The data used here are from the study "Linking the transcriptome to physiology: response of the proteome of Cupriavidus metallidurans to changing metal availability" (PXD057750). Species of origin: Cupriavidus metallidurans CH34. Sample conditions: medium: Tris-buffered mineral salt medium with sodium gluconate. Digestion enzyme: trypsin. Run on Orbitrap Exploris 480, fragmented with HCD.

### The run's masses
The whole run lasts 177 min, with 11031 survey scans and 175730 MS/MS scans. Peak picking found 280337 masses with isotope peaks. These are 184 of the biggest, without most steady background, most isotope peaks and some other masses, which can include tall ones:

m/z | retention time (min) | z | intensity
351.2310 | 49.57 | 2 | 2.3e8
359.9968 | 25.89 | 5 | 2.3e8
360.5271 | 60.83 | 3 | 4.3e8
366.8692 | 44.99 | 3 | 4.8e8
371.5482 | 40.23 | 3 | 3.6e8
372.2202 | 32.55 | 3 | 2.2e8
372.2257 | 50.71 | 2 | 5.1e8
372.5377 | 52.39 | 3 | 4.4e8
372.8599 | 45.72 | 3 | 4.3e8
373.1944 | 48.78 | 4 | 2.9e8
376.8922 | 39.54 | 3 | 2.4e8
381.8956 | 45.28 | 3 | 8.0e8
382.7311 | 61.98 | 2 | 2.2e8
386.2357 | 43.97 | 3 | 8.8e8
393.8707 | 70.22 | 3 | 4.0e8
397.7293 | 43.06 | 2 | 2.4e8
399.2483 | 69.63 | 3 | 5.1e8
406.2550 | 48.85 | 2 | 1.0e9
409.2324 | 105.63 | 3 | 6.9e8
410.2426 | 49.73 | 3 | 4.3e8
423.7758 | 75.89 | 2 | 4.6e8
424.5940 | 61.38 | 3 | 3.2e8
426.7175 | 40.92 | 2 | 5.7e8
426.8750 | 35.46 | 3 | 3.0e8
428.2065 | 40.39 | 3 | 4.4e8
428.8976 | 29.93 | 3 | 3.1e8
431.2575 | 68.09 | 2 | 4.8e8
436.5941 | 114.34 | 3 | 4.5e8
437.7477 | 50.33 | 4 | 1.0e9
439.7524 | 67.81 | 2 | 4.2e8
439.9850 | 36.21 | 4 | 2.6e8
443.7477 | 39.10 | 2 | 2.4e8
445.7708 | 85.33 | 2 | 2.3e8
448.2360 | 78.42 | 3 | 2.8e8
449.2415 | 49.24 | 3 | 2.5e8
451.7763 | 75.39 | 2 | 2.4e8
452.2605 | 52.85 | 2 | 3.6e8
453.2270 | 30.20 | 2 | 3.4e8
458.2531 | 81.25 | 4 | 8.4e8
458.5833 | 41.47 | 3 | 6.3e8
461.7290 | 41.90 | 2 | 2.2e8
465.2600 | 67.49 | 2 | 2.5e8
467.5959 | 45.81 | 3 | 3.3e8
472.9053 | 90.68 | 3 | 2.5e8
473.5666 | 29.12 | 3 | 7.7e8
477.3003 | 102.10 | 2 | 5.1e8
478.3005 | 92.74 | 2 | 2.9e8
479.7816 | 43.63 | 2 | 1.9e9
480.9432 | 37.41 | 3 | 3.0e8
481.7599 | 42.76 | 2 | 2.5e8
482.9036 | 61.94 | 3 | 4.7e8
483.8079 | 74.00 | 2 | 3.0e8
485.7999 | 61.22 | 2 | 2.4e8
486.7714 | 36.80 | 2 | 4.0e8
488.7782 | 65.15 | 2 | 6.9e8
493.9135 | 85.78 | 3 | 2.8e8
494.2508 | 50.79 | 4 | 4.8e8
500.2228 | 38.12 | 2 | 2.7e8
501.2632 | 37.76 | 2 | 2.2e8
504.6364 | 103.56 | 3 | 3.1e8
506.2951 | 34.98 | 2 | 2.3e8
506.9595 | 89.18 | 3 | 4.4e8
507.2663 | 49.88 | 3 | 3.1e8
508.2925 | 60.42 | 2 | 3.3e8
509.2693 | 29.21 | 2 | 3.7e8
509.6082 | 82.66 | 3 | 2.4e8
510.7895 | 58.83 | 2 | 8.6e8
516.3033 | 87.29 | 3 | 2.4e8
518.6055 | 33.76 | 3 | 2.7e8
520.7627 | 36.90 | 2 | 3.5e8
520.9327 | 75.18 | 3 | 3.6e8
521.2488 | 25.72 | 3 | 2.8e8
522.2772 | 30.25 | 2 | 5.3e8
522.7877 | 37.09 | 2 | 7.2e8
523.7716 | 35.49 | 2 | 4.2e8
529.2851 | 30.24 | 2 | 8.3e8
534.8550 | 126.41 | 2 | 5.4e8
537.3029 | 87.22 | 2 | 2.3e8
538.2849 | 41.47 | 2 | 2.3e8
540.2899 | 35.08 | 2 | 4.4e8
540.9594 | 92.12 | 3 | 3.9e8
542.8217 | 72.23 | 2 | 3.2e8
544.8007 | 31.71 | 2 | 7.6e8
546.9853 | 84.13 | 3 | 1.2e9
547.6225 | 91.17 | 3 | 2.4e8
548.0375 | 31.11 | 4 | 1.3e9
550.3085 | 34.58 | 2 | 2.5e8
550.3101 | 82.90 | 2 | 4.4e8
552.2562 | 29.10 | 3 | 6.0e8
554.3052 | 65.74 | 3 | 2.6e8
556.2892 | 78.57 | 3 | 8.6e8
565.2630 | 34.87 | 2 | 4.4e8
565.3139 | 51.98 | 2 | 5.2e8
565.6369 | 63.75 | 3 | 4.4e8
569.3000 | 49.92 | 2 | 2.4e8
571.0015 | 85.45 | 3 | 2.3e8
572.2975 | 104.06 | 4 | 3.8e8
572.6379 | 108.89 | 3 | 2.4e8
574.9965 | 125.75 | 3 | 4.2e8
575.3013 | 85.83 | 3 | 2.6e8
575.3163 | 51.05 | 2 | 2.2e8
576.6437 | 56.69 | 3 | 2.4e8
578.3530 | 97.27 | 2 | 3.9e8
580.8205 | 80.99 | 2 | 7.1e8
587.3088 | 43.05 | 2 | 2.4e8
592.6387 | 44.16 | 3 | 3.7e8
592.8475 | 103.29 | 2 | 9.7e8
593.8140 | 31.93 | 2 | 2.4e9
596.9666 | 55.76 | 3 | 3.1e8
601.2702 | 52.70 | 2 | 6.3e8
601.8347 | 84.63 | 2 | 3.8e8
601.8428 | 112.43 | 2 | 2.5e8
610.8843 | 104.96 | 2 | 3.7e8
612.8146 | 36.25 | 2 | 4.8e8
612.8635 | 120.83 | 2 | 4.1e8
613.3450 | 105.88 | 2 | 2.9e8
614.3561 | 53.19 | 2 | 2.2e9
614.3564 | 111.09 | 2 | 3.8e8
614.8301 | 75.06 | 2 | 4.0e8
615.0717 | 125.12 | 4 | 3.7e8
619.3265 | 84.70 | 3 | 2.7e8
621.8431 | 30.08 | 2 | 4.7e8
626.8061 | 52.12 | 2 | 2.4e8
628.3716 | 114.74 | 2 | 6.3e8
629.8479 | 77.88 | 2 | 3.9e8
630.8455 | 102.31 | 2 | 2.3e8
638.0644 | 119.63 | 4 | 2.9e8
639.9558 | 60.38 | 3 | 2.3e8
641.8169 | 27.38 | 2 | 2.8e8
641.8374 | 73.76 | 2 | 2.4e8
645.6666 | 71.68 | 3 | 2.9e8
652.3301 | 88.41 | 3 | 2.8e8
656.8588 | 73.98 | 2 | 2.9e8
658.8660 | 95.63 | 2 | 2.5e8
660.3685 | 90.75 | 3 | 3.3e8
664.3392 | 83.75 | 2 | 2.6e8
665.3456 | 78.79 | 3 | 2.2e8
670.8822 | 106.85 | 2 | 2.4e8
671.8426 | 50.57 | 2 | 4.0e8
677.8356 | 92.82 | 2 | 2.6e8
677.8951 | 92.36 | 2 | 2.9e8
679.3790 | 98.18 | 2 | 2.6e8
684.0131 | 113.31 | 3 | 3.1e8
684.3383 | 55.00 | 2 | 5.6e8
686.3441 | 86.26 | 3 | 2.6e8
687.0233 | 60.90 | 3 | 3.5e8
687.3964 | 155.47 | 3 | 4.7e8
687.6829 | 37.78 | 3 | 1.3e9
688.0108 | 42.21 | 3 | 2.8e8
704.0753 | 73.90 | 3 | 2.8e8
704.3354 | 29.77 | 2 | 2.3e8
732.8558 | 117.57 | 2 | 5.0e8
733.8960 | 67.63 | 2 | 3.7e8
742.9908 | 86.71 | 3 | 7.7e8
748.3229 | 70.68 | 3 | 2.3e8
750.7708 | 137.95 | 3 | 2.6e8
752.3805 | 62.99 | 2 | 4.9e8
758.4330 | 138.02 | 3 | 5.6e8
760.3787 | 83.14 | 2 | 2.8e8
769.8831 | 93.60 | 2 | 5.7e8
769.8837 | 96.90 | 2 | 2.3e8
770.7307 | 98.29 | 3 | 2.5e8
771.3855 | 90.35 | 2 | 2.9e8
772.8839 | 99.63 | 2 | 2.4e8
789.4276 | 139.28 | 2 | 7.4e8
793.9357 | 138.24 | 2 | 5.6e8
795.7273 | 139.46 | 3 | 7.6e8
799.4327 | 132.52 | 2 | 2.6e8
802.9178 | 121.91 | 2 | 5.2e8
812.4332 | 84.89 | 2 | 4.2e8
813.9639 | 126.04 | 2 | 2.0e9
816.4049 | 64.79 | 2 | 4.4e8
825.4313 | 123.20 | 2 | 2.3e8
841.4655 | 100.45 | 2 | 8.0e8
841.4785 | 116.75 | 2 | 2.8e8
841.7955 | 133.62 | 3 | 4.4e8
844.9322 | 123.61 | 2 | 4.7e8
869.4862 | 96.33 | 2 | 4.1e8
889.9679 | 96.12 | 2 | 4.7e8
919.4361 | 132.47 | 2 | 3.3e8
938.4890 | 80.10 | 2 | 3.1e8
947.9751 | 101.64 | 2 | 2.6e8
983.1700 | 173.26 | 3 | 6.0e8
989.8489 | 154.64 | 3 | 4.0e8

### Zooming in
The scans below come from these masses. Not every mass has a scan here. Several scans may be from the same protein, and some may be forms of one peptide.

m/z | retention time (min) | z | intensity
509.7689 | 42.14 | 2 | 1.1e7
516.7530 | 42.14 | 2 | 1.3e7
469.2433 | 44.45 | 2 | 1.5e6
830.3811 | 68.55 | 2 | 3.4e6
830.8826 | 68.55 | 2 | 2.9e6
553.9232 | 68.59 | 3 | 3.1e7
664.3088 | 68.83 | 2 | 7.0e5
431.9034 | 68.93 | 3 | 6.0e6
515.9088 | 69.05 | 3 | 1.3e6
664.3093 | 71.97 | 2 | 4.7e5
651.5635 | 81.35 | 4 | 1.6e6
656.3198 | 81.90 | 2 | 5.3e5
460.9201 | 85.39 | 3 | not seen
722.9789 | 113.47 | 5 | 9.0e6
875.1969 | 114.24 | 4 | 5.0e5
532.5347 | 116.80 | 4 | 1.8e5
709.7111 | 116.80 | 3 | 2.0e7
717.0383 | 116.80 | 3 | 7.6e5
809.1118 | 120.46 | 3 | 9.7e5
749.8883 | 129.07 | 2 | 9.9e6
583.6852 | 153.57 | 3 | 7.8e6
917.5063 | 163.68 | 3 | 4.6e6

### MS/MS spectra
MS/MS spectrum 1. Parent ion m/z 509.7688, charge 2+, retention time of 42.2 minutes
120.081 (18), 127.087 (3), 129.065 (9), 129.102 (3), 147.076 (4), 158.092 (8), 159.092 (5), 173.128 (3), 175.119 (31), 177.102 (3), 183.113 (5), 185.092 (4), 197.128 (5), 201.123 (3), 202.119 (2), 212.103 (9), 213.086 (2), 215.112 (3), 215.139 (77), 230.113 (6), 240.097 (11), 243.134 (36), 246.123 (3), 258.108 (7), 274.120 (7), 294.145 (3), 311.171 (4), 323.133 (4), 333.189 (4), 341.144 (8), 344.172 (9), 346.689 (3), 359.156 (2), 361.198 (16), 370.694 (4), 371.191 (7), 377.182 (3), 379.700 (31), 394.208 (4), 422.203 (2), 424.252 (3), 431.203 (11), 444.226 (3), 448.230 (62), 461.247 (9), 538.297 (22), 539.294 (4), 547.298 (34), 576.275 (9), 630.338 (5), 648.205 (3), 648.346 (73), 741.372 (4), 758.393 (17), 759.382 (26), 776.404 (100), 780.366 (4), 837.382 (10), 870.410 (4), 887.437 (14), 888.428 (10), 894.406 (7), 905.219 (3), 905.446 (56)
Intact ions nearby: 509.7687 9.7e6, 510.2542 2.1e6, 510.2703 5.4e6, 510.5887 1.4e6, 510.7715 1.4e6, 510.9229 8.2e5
Hits:
1. IEQTVSWR - 99%
Source protein: Extracellular solute-binding, family 5 ABC-type transporter protein (Rmet_2496, Q1LKF3)
Peak annotations:
y1: 175.119
y2: 361.198
y3: 448.230
y4: 547.298
y5: 648.346
y6: 776.404
y7: 905.446
b2: 243.134
b3: 371.191
y1-NH3: 158.092
y2-NH3: 344.172
y3-NH3: 431.203
y5-H2O: 630.338
y6-H2O: 758.393
y6-NH3: 759.382
y6-H2O++: 379.700
y7-H2O: 887.437
y7-NH3: 888.428
y7-H2O++: 444.226
a2: 215.139
int(TV-CO): 173.128
int(TV-H2O): 183.113
int(TV): 201.123
int(QT-CO): 202.119
int(QT-H2O): 212.103
int(QT): 230.113
int(EQ-H2O): 240.097
int(SW-CO): 246.123
int(EQ): 258.108
int(SW): 274.120
int(EQT-H2O): 341.144
int(EQT): 359.156
W immonium: 159.092

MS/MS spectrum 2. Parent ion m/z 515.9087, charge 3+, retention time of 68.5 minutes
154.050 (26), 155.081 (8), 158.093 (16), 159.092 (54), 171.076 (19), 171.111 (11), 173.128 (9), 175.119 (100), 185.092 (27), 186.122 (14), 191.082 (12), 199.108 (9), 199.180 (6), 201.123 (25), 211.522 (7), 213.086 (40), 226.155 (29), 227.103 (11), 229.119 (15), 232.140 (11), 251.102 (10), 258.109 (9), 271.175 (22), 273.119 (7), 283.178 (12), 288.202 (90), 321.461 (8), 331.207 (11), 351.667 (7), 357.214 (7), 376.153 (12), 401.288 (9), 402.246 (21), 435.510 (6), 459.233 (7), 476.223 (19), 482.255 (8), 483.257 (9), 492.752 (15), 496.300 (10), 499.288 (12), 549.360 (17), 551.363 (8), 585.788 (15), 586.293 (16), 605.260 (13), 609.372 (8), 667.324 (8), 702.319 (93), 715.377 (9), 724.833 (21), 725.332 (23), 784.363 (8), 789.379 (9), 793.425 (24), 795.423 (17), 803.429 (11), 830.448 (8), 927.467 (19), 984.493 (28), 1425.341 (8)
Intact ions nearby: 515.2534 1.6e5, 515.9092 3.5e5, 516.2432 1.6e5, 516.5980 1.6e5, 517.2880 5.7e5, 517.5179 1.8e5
Hits:
1. PDYWGPKPEWDR - 99%
Source protein: Extracellular solute-binding, family 5 ABC-type transporter protein (Rmet_2496, Q1LKF3)
Peak annotations:
y1: 175.119
y3: 476.223
y4: 605.260
y5: 702.319
y5++: 351.667
y7: 927.467
y8: 984.493
y8++: 492.752
y9++: 585.788
y10++: 667.324
y11++: 724.833
b2: 213.086
b3: 376.153
y1-NH3: 158.093
y2-NH3: 273.119
a2: 185.092
int(GP): 155.081
int(PE-CO): 199.108
int(PK): 226.155
int(PE): 227.103
int(GPK): 283.178
W immonium: 159.092
y9++ isotope: 586.293
y11++ isotope: 725.332

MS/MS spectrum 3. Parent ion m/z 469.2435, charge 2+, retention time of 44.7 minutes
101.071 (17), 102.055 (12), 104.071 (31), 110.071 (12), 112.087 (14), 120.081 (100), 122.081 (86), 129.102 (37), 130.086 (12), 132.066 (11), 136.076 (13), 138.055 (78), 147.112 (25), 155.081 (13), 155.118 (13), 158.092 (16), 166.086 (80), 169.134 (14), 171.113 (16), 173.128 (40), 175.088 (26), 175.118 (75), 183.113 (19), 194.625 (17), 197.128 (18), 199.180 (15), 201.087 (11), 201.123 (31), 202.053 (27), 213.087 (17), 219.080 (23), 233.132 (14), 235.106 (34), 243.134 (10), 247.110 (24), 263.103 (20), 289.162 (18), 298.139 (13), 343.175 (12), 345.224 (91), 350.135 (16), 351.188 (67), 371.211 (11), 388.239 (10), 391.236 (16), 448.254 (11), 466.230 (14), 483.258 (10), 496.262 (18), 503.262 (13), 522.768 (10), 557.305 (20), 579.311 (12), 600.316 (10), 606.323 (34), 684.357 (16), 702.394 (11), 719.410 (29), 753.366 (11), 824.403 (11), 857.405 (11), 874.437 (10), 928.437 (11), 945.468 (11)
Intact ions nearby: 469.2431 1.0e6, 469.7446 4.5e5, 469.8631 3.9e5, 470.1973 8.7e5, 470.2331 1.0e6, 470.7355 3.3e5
Hits:
1. AM(+15.99)IGTGPFK - 99%
Source protein: Extracellular solute-binding, family 5 ABC-type transporter protein (Rmet_2496, Q1LKF3)
Peak annotations:
y1: 147.112
y3: 391.236
y4: 448.254
y6: 606.323
y7: 719.410
b2: 219.080
y1-H2O: 129.102
y1-NH3: 130.086
b2-CH4SO: 155.081
b6-CH4SO: 483.258
F immonium: 120.081

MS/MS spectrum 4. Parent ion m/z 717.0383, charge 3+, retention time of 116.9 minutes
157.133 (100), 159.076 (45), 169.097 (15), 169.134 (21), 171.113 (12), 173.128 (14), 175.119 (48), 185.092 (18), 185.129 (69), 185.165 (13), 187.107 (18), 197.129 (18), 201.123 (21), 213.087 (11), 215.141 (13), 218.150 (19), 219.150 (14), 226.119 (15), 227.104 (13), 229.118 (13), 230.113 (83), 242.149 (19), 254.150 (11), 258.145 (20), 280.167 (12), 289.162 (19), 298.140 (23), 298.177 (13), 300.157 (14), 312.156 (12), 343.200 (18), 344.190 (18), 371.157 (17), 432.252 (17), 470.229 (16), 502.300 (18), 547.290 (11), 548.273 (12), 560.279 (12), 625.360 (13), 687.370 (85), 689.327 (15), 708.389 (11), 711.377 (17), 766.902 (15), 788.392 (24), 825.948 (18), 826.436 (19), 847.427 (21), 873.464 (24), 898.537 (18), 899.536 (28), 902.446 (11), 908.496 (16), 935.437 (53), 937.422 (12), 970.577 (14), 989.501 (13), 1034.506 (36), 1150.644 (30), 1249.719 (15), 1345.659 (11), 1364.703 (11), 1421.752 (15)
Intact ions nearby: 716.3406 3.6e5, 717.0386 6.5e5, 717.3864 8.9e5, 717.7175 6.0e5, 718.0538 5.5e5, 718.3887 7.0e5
Hits:
1. SAALLAGDVDVIESVPSADVAK, carrying a sodium ion in place of a proton (+21.982 Da) at an undetermined site - 40%
Source protein: Extracellular solute-binding, family 5 ABC-type transporter protein (Rmet_2496, Q1LKF3), if the peptide is right
Peak annotations:
y2: 218.150
y4: 432.252
y7: 687.370
y7++: 344.190
y9: 873.464
y17++: 847.427
b2: 159.076
b3: 230.113
b4: 343.200
b10: 935.437
b11: 1034.506
y2-NH3: 201.123
b14-H2O: 1345.659
prec-NH3+++: 711.377
int(LAG): 242.149
int(PSAD): 371.157
int(PSADV): 470.229

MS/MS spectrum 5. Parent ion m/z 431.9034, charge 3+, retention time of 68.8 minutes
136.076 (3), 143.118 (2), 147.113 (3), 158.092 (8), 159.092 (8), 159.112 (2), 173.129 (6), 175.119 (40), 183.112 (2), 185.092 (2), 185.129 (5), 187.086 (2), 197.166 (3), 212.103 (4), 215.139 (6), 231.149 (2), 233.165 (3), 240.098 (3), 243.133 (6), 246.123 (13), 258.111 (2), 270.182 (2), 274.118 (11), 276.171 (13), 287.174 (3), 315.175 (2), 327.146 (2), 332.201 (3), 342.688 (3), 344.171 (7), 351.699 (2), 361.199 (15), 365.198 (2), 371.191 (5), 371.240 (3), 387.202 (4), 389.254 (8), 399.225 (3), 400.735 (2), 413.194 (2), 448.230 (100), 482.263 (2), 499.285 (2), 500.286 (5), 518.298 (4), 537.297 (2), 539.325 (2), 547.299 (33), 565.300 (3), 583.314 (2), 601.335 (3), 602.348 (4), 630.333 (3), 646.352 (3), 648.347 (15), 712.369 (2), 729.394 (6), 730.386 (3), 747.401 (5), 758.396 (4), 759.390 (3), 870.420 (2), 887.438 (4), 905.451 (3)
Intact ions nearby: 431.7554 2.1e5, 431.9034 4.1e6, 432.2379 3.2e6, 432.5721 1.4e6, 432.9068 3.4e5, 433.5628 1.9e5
Against scan 1, this peptide measures about 275.17 Da heavier. The peaks in common include scan 1's y1, y2, y3, y4, y5 and y7. Shifted by that mass: scan 1's b2 to 518.298 (b4 here), b3 to 646.352 (b5 here).
Hits:
1. FKIEQTVSWR - 99%
Source protein: Extracellular solute-binding, family 5 ABC-type transporter protein (Rmet_2496, Q1LKF3)
Peak annotations:
y1: 175.119
y2: 361.199
y3: 448.230
y4: 547.299
y5: 648.347
y7: 905.451
b2: 276.171
b3: 389.254
b4: 518.298
b5: 646.352
b6: 747.401
y1-NH3: 158.092
y2-NH3: 344.171
y5-H2O: 630.333
y6-H2O: 758.396
y7-H2O: 887.438
y9-NH3++: 565.300
b3-H2O: 371.240
b4-H2O: 500.286
b6-H2O: 729.394
b6-NH3: 730.386
b6-H2O++: 365.198
int(IE-CO): 215.139
int(EQ-H2O): 240.098
int(IE): 243.133
int(SW-CO): 246.123
int(EQ): 258.111
int(SW): 274.118
int(IEQ): 371.191
int(KIEQ): 499.285
W immonium: 159.092

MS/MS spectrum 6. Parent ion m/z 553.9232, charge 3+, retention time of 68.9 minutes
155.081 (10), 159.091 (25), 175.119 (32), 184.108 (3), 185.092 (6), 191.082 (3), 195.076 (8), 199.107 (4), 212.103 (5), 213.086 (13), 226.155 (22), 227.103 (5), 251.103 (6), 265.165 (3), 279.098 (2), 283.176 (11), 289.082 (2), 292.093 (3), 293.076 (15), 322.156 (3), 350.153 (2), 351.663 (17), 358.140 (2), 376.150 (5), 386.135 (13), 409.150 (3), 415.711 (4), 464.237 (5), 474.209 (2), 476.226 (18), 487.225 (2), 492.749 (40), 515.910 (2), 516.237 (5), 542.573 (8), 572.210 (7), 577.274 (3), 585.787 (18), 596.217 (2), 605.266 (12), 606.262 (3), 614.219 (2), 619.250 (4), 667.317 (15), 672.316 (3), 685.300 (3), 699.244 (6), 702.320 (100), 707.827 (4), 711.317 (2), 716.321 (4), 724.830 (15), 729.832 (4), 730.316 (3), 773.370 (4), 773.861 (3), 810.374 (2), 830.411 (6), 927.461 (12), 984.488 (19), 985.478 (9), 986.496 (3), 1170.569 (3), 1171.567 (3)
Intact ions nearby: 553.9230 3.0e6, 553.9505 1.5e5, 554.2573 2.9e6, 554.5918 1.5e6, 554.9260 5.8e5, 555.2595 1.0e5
Compared with scan 2, this peptide measures about 114.04 Da heavier. Shared peaks include that scan's y5, y5++, y7, y8, y8++, y9++, y10++ and y11++.
Hits:
1. NPDYWGPKPEWDR - 99%
Source protein: Extracellular solute-binding, family 5 ABC-type transporter protein (Rmet_2496, Q1LKF3)
Peak annotations:
y1: 175.119
y3: 476.226
y4: 605.266
y5: 702.320
y5++: 351.663
y6: 830.411
y6++: 415.711
y7: 927.461
y7++: 464.237
y8: 984.488
y8++: 492.749
y9: 1170.569
y9++: 585.787
y10++: 667.317
y11++: 724.830
y12++: 773.370
y12+++: 515.910
b2: 212.103
y5-NH3: 685.300
y9-NH3++: 577.274
y11-NH3++: 716.321
b2-NH3: 195.076
a2: 184.108
int(GP): 155.081
int(PD-CO): 185.092
int(PE-CO): 199.107
int(PD): 213.086
int(PK): 226.155
int(PE): 227.103
int(DY-CO): 251.103
int(DY): 279.098
int(GPK): 283.176
int(YW-CO): 322.156
int(YW): 350.153
int(PDY): 376.150
int(PDYWG): 619.250
W immonium: 159.091
y9 isotope: 1171.567

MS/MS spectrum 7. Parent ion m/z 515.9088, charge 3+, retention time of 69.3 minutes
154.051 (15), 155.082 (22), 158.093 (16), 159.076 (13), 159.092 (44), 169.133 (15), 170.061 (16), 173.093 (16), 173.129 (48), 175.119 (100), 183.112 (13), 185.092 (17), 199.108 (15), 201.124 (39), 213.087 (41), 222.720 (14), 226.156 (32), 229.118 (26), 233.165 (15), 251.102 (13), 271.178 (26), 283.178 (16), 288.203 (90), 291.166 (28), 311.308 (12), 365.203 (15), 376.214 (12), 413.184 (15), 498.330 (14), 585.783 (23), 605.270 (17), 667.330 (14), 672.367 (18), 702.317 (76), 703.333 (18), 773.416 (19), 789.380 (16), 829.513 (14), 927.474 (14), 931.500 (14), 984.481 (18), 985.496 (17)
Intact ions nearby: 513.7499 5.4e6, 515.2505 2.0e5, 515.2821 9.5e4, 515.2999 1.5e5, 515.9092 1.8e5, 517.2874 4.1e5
The same precursor as scan 2. The peaks in common include scan 2's b2, y1, y4, y5, y7, y8, y9++ and y10++.
Hits:
1. PDYWGPKPEWDR - 99%
Source protein: Extracellular solute-binding, family 5 ABC-type transporter protein (Rmet_2496, Q1LKF3)
Peak annotations:
y1: 175.119
y4: 605.270
y5: 702.317
y7: 927.474
y8: 984.481
y9++: 585.783
y10++: 667.330
b2: 213.087
y1-NH3: 158.093
a2: 185.092
int(GPK): 283.178
int(PEW): 413.184
W immonium: 159.092

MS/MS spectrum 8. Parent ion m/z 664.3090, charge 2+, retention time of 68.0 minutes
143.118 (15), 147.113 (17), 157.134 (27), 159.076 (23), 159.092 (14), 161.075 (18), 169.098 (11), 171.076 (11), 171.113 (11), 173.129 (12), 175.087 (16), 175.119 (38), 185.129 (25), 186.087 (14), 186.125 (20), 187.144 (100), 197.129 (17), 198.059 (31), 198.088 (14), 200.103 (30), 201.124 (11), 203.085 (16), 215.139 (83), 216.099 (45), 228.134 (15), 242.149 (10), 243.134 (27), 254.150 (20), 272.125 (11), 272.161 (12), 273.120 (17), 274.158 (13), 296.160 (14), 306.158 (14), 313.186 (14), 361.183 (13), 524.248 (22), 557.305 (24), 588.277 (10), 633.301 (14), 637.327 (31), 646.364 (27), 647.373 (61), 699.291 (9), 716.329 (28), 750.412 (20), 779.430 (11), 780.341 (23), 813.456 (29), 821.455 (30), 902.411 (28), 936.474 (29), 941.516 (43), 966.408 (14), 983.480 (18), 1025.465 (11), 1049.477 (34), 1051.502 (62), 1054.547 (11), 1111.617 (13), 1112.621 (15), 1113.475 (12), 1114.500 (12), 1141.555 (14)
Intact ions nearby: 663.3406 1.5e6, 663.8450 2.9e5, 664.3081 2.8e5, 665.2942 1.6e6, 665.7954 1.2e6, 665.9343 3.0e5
Hits:
1. TIFWQM(+15.99)DQSR - 90%
Source protein: Extracellular solute-binding, family 5 ABC-type transporter protein (Rmet_2496, Q1LKF3)
Peak annotations:
y1: 175.119
y7: 966.408
y8: 1113.475
b2: 215.139
y5-CH4SO: 588.277
y6-CH4SO: 716.329
y7-CH4SO: 902.411
y8-CH4SO: 1049.477
b2-H2O: 197.129
a2: 187.144
W immonium: 159.092

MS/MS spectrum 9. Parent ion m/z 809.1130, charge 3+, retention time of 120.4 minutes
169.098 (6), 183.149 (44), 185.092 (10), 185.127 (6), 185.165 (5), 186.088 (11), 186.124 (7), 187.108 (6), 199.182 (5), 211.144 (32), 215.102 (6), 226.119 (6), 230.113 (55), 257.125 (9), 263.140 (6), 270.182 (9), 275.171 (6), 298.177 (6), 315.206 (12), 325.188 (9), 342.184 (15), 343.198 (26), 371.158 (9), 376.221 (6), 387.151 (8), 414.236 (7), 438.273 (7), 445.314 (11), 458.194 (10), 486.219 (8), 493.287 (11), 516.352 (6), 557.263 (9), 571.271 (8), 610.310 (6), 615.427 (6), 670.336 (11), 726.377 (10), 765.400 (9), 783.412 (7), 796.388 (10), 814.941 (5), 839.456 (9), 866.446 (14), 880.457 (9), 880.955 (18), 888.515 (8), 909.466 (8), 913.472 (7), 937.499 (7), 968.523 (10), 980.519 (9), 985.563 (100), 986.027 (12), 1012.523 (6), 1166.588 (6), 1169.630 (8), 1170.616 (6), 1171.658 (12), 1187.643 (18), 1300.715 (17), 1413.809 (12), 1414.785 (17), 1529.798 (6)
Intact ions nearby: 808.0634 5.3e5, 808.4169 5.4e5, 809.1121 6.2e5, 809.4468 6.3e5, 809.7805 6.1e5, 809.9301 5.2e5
Hits:
1. SAALLAGDVDVIESVPSADVAK(+57.02)LK - 40%
2. SAALLAGDVDVIESVPSADVAKLK(+57.02) - 35%
Source protein: Extracellular solute-binding, family 5 ABC-type transporter protein (Rmet_2496, Q1LKF3), if the peptide is right
Peak annotations, taking the likeliest candidate:
y3: 445.314
y4: 516.352
y5: 615.427
y8: 888.515
y9: 985.563
y9++: 493.287
y11: 1171.658
y12: 1300.715
y13: 1413.809
y23++: 1169.630
b3: 230.113
b4: 343.198
b10: 913.472
b11: 1012.523
y9-NH3: 968.523
b4-H2O: 325.188
b5-H2O: 438.273
int(PSAD): 371.158
int(GDVD): 387.151

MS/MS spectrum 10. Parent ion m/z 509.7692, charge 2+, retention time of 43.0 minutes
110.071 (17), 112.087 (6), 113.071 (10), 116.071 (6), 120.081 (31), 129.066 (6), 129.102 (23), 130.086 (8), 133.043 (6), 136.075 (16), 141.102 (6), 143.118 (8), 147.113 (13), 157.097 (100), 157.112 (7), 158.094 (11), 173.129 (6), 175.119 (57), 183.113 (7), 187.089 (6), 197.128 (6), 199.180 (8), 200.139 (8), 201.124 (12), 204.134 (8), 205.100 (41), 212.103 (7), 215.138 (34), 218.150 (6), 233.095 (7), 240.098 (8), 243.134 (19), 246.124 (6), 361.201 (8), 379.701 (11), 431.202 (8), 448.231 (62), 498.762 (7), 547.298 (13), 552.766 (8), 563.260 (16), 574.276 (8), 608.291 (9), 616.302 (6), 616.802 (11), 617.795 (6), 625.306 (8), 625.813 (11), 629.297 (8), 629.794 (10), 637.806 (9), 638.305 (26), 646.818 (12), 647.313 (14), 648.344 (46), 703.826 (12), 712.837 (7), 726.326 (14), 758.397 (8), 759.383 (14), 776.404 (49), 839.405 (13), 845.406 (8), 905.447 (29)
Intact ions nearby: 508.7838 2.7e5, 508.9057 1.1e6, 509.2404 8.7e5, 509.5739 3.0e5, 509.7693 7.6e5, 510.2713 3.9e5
Same precursor as scan 1. The peaks in common include scan 1's b2, y1, y2, y3, y4, y5, y6 and y7.
Hits:
1. IEQTVSWR - 99%
Source protein: Extracellular solute-binding, family 5 ABC-type transporter protein (Rmet_2496, Q1LKF3)
Peak annotations:
y1: 175.119
y2: 361.201
y3: 448.231
y4: 547.298
y5: 648.344
y6: 776.404
y7: 905.447
b2: 243.134
y1-NH3: 158.094
y3-NH3: 431.202
y6-H2O: 758.397
y6-NH3: 759.383
y6-H2O++: 379.701
a2: 215.138
R-NH3 immonium: 112.087

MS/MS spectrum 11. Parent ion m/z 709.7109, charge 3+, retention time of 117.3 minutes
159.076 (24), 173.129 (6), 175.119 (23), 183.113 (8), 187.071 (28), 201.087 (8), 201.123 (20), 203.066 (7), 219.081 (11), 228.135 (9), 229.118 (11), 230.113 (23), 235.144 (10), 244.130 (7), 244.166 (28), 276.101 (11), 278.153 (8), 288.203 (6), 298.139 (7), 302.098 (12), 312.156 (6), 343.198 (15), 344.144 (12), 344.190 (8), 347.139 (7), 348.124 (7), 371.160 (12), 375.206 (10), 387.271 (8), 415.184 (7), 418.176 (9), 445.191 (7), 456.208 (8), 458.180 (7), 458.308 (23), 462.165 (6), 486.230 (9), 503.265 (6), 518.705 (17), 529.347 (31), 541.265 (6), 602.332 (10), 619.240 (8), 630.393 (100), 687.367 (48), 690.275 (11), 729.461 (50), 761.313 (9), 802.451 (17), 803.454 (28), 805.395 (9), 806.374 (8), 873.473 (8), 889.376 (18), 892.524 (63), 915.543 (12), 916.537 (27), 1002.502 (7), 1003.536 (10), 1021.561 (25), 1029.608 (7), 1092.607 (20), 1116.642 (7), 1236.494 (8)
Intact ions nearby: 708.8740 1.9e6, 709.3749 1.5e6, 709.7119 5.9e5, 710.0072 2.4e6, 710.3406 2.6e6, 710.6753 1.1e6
Hits:
1. SAALLAGDVDVIESVPSADVAK - 90%
Source protein: Extracellular solute-binding, family 5 ABC-type transporter protein (Rmet_2496, Q1LKF3)
Peak annotations:
y7: 687.367
y7++: 344.190
y9: 873.473
y10: 1002.502
b2: 159.076
b3: 230.113
b4: 343.198
y2-NH3: 201.123
Probably mixed in: LDDAGM(+15.99)AAQM(+15.99)AEYVTAAVLR (3+, m/z 710.01): y1 175.119, b2 229.118, y2 288.203, b3 344.144, y3 387.271, b4 415.184, y4 458.308, y5 529.347, b6 619.240, y6 630.393, b7 690.275, y7 729.461, b8 761.313, b9 889.376, y8 892.524, y9 1021.561, y10 1092.607, b12 1236.494

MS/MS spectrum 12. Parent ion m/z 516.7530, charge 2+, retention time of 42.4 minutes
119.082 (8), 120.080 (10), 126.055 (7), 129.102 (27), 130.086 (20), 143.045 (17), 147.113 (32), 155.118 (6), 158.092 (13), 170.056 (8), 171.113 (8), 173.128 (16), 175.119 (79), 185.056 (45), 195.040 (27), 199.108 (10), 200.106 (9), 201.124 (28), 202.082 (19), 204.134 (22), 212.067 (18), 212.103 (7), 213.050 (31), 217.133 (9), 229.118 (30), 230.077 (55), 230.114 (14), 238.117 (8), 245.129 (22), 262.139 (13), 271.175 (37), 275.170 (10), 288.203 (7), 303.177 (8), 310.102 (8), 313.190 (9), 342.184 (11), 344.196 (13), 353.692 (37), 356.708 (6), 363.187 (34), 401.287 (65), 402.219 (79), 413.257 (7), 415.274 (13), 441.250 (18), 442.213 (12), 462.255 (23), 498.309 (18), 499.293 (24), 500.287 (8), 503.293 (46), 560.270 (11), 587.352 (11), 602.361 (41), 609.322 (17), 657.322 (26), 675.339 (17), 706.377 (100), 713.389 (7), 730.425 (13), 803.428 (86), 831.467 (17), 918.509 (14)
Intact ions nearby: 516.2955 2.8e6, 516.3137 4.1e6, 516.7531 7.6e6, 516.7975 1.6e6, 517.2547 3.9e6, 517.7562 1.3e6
Hits:
1. DNPPFVTDK - 99%
Source protein: Extracellular solute-binding, family 5 ABC-type transporter protein (Rmet_2496, Q1LKF3)
Peak annotations:
y1: 147.113
y2: 262.139
y3: 363.187
y4: 462.255
y5: 609.322
y6: 706.377
y6++: 353.692
y7: 803.428
y7++: 402.219
b2: 230.077
y1-H2O: 129.102
y1-NH3: 130.086
b2-H2O: 212.067
b2-NH3: 213.050
b3-NH3: 310.102
a2: 202.082
int(PFV): 344.196
int(PPFV): 441.250
int(PFVTD): 560.270
int(PPFVTD): 657.322
F immonium: 120.080
Probably mixed in: LSTQVSIAGR (2+, m/z 516.30): y1 175.119, b2 201.124, y3 303.177, y5 503.293, y6 602.361, y7 730.425, y8 831.467

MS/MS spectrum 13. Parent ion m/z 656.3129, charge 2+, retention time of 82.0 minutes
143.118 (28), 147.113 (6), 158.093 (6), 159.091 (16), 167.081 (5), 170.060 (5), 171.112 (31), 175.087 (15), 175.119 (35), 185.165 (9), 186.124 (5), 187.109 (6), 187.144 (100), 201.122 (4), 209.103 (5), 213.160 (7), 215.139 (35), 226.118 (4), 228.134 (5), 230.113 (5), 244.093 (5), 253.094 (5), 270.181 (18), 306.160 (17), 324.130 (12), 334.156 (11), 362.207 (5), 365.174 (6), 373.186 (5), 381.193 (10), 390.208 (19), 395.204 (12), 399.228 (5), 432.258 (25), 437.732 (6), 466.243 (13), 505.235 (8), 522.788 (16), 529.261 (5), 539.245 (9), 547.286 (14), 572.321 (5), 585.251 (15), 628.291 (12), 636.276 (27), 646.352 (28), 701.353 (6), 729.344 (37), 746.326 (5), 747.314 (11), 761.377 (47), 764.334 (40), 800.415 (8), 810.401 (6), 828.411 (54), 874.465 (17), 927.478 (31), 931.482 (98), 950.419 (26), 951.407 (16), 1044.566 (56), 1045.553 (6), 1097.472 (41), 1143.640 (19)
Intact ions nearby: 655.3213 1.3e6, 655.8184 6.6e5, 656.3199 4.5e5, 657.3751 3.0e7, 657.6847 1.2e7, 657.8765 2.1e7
Against scan 8, this peptide measures about 15.99 Da lighter. Recurring here: that scan's b2 and y1. Moved by the same mass: that scan's y7 to 950.419, y8 to 1097.472.
Hits:
1. TIFWQMDQSR - 99%
Source protein: Extracellular solute-binding, family 5 ABC-type transporter protein (Rmet_2496, Q1LKF3)
Peak annotations:
y1: 175.119
y3: 390.208
y4: 505.235
y5: 636.276
y6: 764.334
y7: 950.419
y8: 1097.472
b2: 215.139
b3: 362.207
y1-NH3: 158.093
y3-NH3: 373.186
y6-H2O: 746.326
y6-NH3: 747.314
a2: 187.144
W immonium: 159.091

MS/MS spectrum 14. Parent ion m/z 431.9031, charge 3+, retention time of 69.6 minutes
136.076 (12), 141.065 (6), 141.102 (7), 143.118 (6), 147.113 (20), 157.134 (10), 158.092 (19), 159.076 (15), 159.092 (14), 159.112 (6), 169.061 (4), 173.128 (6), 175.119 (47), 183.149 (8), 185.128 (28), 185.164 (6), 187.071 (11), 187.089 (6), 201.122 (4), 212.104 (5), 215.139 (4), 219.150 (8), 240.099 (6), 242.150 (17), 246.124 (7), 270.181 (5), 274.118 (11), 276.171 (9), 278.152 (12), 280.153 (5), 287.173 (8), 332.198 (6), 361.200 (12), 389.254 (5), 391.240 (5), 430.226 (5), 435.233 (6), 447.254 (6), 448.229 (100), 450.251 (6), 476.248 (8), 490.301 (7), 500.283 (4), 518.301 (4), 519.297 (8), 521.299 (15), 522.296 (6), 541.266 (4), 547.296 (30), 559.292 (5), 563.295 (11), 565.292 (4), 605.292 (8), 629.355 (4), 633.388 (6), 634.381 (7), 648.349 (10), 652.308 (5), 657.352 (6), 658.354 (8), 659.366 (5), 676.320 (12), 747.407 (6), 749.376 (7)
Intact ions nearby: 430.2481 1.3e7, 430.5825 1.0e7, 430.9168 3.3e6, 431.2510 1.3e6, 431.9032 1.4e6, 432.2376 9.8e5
Same precursor as scan 5. Recurring here: that scan's b3, b4, b6, y1, y2, y3, y4 and y5.
Hits:
1. FKIEQTVSWR - 99%
Source protein: Extracellular solute-binding, family 5 ABC-type transporter protein (Rmet_2496, Q1LKF3)
Peak annotations:
y1: 175.119
y2: 361.200
y3: 448.229
y4: 547.296
y5: 648.349
b2: 276.171
b3: 389.254
b4: 518.301
b6: 747.407
y1-NH3: 158.092
y3-H2O: 430.226
y9-NH3++: 565.292
b4-H2O: 500.283
a4: 490.301
W immonium: 159.092

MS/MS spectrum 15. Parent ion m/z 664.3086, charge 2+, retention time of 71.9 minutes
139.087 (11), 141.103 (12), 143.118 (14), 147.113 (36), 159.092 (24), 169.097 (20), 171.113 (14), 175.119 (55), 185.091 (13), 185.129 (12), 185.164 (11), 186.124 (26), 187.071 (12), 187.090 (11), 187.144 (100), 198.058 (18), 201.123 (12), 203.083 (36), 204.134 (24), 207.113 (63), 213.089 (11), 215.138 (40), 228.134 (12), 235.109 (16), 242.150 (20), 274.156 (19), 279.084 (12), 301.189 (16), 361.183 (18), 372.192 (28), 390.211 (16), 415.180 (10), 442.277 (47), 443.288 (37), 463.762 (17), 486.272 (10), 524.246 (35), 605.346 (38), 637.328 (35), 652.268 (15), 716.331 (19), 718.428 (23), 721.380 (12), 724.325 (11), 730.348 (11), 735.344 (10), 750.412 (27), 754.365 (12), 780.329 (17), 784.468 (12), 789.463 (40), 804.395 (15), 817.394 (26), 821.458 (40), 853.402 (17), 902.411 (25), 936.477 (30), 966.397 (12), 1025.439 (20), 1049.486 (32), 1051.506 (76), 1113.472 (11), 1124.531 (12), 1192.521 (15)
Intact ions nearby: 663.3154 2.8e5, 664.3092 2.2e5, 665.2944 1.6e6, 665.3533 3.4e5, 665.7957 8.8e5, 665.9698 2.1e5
Same precursor as scan 8, but 4 min later. Shared peaks include that scan's b2, y1, y7 and y8.
Hits:
1. TIFWQM(+15.99)DQSR - 99%
Source protein: Extracellular solute-binding, family 5 ABC-type transporter protein (Rmet_2496, Q1LKF3)
Peak annotations:
y1: 175.119
y3: 390.211
y5: 652.268
y6: 780.329
y7: 966.397
y8: 1113.472
b2: 215.138
y6-CH4SO: 716.331
y7-CH4SO: 902.411
a2: 187.144
W immonium: 159.092

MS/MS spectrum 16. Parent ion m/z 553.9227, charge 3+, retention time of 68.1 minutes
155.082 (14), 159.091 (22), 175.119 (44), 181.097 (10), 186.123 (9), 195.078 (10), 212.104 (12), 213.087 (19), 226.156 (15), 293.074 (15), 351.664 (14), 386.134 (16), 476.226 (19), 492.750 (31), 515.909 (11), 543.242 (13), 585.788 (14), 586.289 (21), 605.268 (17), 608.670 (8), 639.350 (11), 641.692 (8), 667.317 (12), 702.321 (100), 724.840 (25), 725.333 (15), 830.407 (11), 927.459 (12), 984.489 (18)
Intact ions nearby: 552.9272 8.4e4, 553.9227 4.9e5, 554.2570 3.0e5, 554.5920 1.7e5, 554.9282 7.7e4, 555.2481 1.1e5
Same precursor as scan 6. The peaks in common include that scan's y6, y7, y8, y8++, y9++, y10++, y11++ and y12+++.
Hits:
1. NPDYWGPKPEWDR - 99%
Source protein: Extracellular solute-binding, family 5 ABC-type transporter protein (Rmet_2496, Q1LKF3)
Peak annotations:
y1: 175.119
y3: 476.226
y4: 605.268
y5: 702.321
y5++: 351.664
y6: 830.407
y7: 927.459
y8: 984.489
y8++: 492.750
y9++: 585.788
y10++: 667.317
y11++: 724.840
y12+++: 515.909
b2: 212.104
b2-NH3: 195.078
int(GP): 155.082
int(PD): 213.087
int(PK): 226.156
W immonium: 159.091

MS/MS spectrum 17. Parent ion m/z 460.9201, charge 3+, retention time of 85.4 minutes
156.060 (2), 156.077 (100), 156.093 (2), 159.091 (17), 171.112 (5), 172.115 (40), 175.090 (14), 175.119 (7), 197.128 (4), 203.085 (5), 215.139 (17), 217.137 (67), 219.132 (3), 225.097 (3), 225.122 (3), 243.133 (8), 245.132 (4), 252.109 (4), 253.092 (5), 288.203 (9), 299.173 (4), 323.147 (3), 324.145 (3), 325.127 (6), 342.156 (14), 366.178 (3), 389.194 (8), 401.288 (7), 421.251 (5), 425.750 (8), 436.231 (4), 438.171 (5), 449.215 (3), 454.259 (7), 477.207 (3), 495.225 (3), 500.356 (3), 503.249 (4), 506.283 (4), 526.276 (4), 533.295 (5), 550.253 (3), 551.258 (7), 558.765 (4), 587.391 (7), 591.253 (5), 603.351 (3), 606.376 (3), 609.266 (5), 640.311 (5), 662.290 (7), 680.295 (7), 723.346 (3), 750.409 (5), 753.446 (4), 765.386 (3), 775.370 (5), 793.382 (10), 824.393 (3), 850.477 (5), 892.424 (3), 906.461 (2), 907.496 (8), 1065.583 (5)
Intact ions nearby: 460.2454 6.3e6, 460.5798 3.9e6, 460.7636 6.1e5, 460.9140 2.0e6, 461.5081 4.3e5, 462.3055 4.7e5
Hits:
1. AMIGTGPFK(+57.02)FVR - 40%
Source protein: Extracellular solute-binding, family 5 ABC-type transporter protein (Rmet_2496, Q1LKF3), if the peptide is right
Peak annotations:
y1: 175.119
y3: 421.251
y4: 606.376
y5: 753.446
y6: 850.477
y6++: 425.750
y7++: 454.259
y9: 1065.583
y9++: 533.295
b2: 203.085
b8: 775.370
a2: 175.090

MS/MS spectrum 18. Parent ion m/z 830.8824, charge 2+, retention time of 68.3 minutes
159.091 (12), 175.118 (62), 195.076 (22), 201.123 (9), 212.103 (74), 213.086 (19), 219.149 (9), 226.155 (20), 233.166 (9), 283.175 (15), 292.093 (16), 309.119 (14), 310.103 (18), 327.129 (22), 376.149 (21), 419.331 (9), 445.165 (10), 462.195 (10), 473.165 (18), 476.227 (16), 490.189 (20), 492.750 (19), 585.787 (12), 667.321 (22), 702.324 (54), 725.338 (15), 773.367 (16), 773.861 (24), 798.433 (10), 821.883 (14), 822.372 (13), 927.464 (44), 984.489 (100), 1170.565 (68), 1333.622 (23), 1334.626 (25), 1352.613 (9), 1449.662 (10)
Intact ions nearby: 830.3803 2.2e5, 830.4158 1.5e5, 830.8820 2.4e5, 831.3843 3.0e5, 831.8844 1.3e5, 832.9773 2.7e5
Hits:
1. NPDYWGPKPEWDR at M+1 - 99%
Source protein: Extracellular solute-binding, family 5 ABC-type transporter protein (Rmet_2496, Q1LKF3)
Peak annotations:
y1: 175.118
y3: 476.227
y5: 702.324
y7: 927.464
y8: 984.489
y8++: 492.750
y9: 1170.565
y9++: 585.787
y10: 1333.622
y10++: 667.321
y12++: 773.367
b2: 212.103
b3: 327.129
b4: 490.189
b2-NH3: 195.076
b3-H2O: 309.119
b3-NH3: 310.103
b4-NH3: 473.165
b11-H2O: 1352.613
a4: 462.195
prec-NH3++: 821.883
int(PD): 213.086
int(PK): 226.155
int(GPK): 283.175
int(PDY): 376.149
W immonium: 159.091
y10 isotope: 1334.626

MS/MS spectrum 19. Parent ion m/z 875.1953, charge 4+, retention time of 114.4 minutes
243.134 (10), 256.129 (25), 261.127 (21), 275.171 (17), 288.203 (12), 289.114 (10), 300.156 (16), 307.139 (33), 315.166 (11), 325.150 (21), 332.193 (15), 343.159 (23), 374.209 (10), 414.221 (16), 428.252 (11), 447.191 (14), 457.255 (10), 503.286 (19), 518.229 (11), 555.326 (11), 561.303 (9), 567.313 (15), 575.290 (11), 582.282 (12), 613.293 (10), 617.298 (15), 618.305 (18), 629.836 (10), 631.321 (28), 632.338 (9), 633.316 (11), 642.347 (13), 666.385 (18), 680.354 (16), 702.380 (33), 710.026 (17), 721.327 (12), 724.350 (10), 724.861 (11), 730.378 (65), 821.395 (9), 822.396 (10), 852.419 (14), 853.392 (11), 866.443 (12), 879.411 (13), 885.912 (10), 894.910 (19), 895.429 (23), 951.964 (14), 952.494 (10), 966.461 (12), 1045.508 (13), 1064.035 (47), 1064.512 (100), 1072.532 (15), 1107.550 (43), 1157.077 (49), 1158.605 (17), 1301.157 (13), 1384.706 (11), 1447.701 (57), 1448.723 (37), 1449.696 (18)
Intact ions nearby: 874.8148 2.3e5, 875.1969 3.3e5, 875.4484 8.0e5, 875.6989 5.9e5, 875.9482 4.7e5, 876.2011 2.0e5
Hits:
1. IM(+15.99)EGLAVPASSIVSPQIFGHPGTKPDAYDVEGAK - 90%
Source protein: Extracellular solute-binding, family 5 ABC-type transporter protein (Rmet_2496, Q1LKF3)
Peak annotations:
y3: 275.171
y5: 503.286
y6: 618.305
y8: 852.419
y14: 1447.701
y14++: 724.350
y16++: 821.395
y20++: 1064.035
y21++: 1107.550
y22++: 1157.077
y27++: 1384.706
b2: 261.127
b4: 447.191
b6: 631.321
b7: 730.378
b11: 1072.532
y17-H2O++: 885.912
b6-CH4SO: 567.313
b6-H2O: 613.293
b7-CH4SO: 666.385
a7: 702.380
int(PAS): 256.129
int(EGL): 300.156
int(PASS): 343.159
int(PQIFGH): 680.354

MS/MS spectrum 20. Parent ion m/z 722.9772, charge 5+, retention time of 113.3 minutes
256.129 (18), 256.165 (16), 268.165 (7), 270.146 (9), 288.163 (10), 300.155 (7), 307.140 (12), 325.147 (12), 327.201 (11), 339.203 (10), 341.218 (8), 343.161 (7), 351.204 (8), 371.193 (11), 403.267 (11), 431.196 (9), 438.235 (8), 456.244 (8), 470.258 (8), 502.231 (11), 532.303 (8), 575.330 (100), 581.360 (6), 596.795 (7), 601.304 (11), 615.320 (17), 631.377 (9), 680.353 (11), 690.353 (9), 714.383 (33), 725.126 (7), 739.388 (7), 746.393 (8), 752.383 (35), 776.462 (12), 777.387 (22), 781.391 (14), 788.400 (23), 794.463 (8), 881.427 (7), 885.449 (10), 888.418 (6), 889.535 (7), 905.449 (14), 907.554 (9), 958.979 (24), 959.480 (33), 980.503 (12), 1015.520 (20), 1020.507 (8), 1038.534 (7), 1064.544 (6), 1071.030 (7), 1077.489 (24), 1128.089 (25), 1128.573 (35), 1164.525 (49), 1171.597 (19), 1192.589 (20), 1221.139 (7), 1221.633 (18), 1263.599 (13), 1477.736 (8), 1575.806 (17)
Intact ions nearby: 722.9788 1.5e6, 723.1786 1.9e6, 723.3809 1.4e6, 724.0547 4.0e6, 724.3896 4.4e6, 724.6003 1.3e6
Hits:
1. IMEGLAVPASSIVSPQIFGHPGTKPDAYDVEGAKK at M+1 - 85%
Source protein: Extracellular solute-binding, family 5 ABC-type transporter protein (Rmet_2496, Q1LKF3)
Peak annotations:
y4: 403.267
y5: 532.303
y6: 631.377
y7: 746.393
y9: 980.503
y11: 1192.589
y11++: 596.795
y15: 1575.806
y15++: 788.400
y17++: 885.449
y18++: 958.979
y19++: 1015.520
y21++: 1128.089
y21+++: 752.383
y22++: 1171.597
y22+++: 781.391
y23++: 1221.139
b4: 431.196
b6: 615.320
b7: 714.383
y20-NH3++: 1071.030
b11-H2O: 1038.534
int(PAS): 256.129
int(AVP): 268.165
int(EGL): 300.155
int(TKP): 327.201
int(PQI): 339.203
int(GLAV): 341.218
int(PASS): 343.161
int(EGLA): 371.193
int(PASSI): 456.244
int(PQIFGH): 680.353
y18++ isotope: 959.480
y23++ isotope: 1221.633

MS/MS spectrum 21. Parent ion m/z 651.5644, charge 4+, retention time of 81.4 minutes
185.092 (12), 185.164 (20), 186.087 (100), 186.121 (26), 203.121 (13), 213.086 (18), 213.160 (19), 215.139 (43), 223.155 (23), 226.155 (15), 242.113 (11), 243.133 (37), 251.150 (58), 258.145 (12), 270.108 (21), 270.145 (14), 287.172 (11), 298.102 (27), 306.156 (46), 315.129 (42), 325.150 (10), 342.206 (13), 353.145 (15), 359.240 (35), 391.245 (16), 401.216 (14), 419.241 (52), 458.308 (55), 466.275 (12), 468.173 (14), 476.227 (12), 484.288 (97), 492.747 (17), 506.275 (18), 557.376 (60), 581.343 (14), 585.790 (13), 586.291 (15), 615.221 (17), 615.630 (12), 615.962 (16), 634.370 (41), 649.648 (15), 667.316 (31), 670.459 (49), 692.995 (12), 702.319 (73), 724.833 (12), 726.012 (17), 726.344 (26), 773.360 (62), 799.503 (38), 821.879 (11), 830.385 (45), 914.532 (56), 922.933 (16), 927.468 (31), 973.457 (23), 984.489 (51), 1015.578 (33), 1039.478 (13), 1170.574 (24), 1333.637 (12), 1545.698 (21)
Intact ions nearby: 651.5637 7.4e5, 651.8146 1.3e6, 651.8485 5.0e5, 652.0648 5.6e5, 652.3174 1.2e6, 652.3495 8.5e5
Relative to scan 6, this peptide measures about 943.48 Da heavier. The peaks in common include scan 6's y7, y8, y8++, y9, y9++, y10++, y11++ and y12++.
Hits:
1. GQEIVMTK(+57.02)NPDYWGPKPEWDR - 75%
Source protein: Extracellular solute-binding, family 5 ABC-type transporter protein (Rmet_2496, Q1LKF3), if the peptide is right
Peak annotations:
y3: 476.227
y5: 702.319
y7: 927.468
y8: 984.489
y8++: 492.747
y9: 1170.574
y9++: 585.790
y10: 1333.637
y10++: 667.316
y11++: 724.833
y12: 1545.698
y12++: 773.360
y13++: 830.385
y14++: 922.933
y14+++: 615.630
y15++: 973.457
y16+++: 692.995
y17+++: 726.012
b2: 186.087
b3: 315.129
y13-NH3++: 821.879
b3-NH3: 298.102
int(TK(+57.02)N): 401.216
y9++ isotope: 586.291
y14+++ isotope: 615.962
y17+++ isotope: 726.344

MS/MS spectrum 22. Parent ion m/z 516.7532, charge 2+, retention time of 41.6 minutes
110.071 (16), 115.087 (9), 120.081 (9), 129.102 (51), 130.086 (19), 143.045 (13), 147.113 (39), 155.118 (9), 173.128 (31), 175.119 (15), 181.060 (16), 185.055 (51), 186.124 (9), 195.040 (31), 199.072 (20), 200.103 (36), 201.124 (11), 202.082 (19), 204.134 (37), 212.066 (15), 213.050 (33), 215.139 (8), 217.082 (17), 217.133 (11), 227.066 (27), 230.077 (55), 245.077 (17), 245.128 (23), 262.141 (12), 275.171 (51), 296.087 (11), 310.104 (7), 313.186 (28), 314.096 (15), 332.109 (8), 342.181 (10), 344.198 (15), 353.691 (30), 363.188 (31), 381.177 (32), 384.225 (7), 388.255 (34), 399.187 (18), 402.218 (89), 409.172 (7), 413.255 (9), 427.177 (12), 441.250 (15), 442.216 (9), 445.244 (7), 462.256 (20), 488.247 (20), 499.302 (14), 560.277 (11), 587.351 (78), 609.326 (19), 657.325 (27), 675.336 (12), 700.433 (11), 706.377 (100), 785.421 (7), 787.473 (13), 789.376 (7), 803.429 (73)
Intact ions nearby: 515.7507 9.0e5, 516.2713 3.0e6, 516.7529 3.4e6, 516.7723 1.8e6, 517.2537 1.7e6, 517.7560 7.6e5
Same precursor as scan 12. The peaks in common include scan 12's y2, y3, y4, y5, y6, y6++, y7 and y7++.
Hits:
1. DNPPFVTDK - 99%
Source protein: Extracellular solute-binding, family 5 ABC-type transporter protein (Rmet_2496, Q1LKF3)
Peak annotations:
y1: 147.113
y2: 262.141
y3: 363.188
y4: 462.256
y5: 609.326
y6: 706.377
y6++: 353.691
y7: 803.429
y7++: 402.218
b2: 230.077
y1-H2O: 129.102
y1-NH3: 130.086
y7-H2O: 785.421
b2-H2O: 212.066
b2-NH3: 213.050
b3-NH3: 310.104
a2: 202.082
int(PPF): 342.181
int(PFV): 344.198
int(PPFV): 441.250
int(PFVT): 445.244
int(PPFVTD): 657.325
F immonium: 120.081
Probably mixed in: EDSIAQIAGK (2+, m/z 516.27): y2 204.134, b2 245.077, y3 275.171, b3 332.109, y4 388.255, y6 587.351, y7 700.433

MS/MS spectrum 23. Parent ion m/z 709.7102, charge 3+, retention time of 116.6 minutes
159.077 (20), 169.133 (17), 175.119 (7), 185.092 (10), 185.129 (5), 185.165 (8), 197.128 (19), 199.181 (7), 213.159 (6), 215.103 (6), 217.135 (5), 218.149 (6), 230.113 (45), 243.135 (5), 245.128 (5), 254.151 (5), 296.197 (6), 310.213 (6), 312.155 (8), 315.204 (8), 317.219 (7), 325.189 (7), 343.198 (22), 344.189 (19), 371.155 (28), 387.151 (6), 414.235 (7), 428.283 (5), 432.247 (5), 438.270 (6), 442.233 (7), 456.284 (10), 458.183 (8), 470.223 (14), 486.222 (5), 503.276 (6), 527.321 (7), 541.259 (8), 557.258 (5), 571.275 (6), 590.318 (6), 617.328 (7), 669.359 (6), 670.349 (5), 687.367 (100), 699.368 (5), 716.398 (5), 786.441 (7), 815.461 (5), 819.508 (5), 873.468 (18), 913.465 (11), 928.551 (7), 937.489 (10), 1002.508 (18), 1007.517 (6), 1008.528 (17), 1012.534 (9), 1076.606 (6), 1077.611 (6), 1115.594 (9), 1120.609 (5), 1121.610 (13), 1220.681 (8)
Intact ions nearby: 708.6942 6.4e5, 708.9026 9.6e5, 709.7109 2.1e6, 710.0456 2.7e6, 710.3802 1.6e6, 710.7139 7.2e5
The same precursor as scan 11. The peaks in common include that scan's b2, b3, b4, y7, y7++, y9 and y10.
Hits:
1. SAALLAGDVDVIESVPSADVAK - 99%
Source protein: Extracellular solute-binding, family 5 ABC-type transporter protein (Rmet_2496, Q1LKF3)
Peak annotations:
y2: 218.149
y3: 317.219
y4: 432.247
y5: 503.276
y6: 590.318
y7: 687.367
y7++: 344.189
y8: 786.441
y9: 873.468
y10: 1002.508
y11: 1115.594
b2: 159.077
b3: 230.113
b4: 343.198
b5: 456.284
b6: 527.321
b8: 699.368
b10: 913.465
b11: 1012.534
y4-H2O: 414.235
y5-H2O++: 243.135
y7-H2O: 669.359
y7-NH3: 670.349
b4-H2O: 325.189
b5-H2O: 438.270
a4: 315.204
int(VP-CO): 169.133
int(PS): 185.092
int(AL): 185.129
int(VI-CO): 185.165
int(VP): 197.128
int(VI): 213.159
int(DV): 215.103
int(PSAD): 371.155
int(GDVD): 387.151
int(PSADV): 470.223
int(PSADVA): 541.259
Probably mixed in: FPMILVVGPGSTAK (2+, m/z 708.90): b2 245.128, y7 617.328, y8 716.398, y9 815.461, y10 928.551

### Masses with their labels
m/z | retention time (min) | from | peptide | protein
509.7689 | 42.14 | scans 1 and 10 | IEQTVSWR | Extracellular solute-binding, family 5 ABC-type transporter protein (Q1LKF3)
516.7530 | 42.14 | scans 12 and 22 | DNPPFVTDK | Extracellular solute-binding, family 5 ABC-type transporter protein (Q1LKF3)
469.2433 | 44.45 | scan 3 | AM(+15.99)IGTGPFK | Extracellular solute-binding, family 5 ABC-type transporter protein (Q1LKF3)
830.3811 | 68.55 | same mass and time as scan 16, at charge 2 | NPDYWGPKPEWDR | Extracellular solute-binding, family 5 ABC-type transporter protein (Q1LKF3)
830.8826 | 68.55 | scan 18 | NPDYWGPKPEWDR at M+1 | Extracellular solute-binding, family 5 ABC-type transporter protein (Q1LKF3)
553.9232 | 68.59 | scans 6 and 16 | NPDYWGPKPEWDR | Extracellular solute-binding, family 5 ABC-type transporter protein (Q1LKF3)
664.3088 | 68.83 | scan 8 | TIFWQM(+15.99)DQSR | Extracellular solute-binding, family 5 ABC-type transporter protein (Q1LKF3)
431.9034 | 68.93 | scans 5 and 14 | FKIEQTVSWR | Extracellular solute-binding, family 5 ABC-type transporter protein (Q1LKF3)
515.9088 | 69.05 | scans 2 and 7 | PDYWGPKPEWDR | Extracellular solute-binding, family 5 ABC-type transporter protein (Q1LKF3)
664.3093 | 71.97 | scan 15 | TIFWQM(+15.99)DQSR | Extracellular solute-binding, family 5 ABC-type transporter protein (Q1LKF3)
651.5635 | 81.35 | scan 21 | GQEIVMTK(+57.02)NPDYWGPKPEWDR (uncertain) | Extracellular solute-binding, family 5 ABC-type transporter protein (Q1LKF3), if the peptide is right
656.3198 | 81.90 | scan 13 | TIFWQMDQSR | Extracellular solute-binding, family 5 ABC-type transporter protein (Q1LKF3)
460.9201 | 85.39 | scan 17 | AMIGTGPFK(+57.02)FVR (only a guess) | Extracellular solute-binding, family 5 ABC-type transporter protein (Q1LKF3), if the peptide is right
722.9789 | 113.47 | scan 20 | IMEGLAVPASSIVSPQIFGHPGTKPDAYDVEGAKK at M+1 | Extracellular solute-binding, family 5 ABC-type transporter protein (Q1LKF3)
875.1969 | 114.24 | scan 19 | IM(+15.99)EGLAVPASSIVSPQIFGHPGTKPDAYDVEGAK | Extracellular solute-binding, family 5 ABC-type transporter protein (Q1LKF3)
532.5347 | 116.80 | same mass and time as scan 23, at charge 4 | SAALLAGDVDVIESVPSADVAK | Extracellular solute-binding, family 5 ABC-type transporter protein (Q1LKF3)
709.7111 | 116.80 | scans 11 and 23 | SAALLAGDVDVIESVPSADVAK | Extracellular solute-binding, family 5 ABC-type transporter protein (Q1LKF3)
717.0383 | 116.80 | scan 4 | SAALLAGDVDVIESVPSADVAK with a sodium ion in place of a proton (+21.982 Da) (unlocalised) (only a guess) | Extracellular solute-binding, family 5 ABC-type transporter protein (Q1LKF3), if the peptide is right
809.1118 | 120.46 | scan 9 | SAALLAGDVDVIESVPSADVAK(+57.02)LK (only a guess) | Extracellular solute-binding, family 5 ABC-type transporter protein (Q1LKF3), if the peptide is right
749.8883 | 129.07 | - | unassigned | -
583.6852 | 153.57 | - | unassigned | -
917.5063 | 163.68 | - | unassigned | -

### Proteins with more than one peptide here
- Scans 1, 2, 3, 5, 6, 7, 8, 10, 11, 12, 13, 14, 15, 16, 18, 19, 20, 22 and 23: 10 peptides of Extracellular solute-binding, family 5 ABC-type transporter protein (Rmet_2496, Q1LKF3). These scans cover residues 196-204, 219-231, 244-265, 272-300 and 332-366 of its 538 residues. Scans 4, 9, 17 and 21 may belong here too.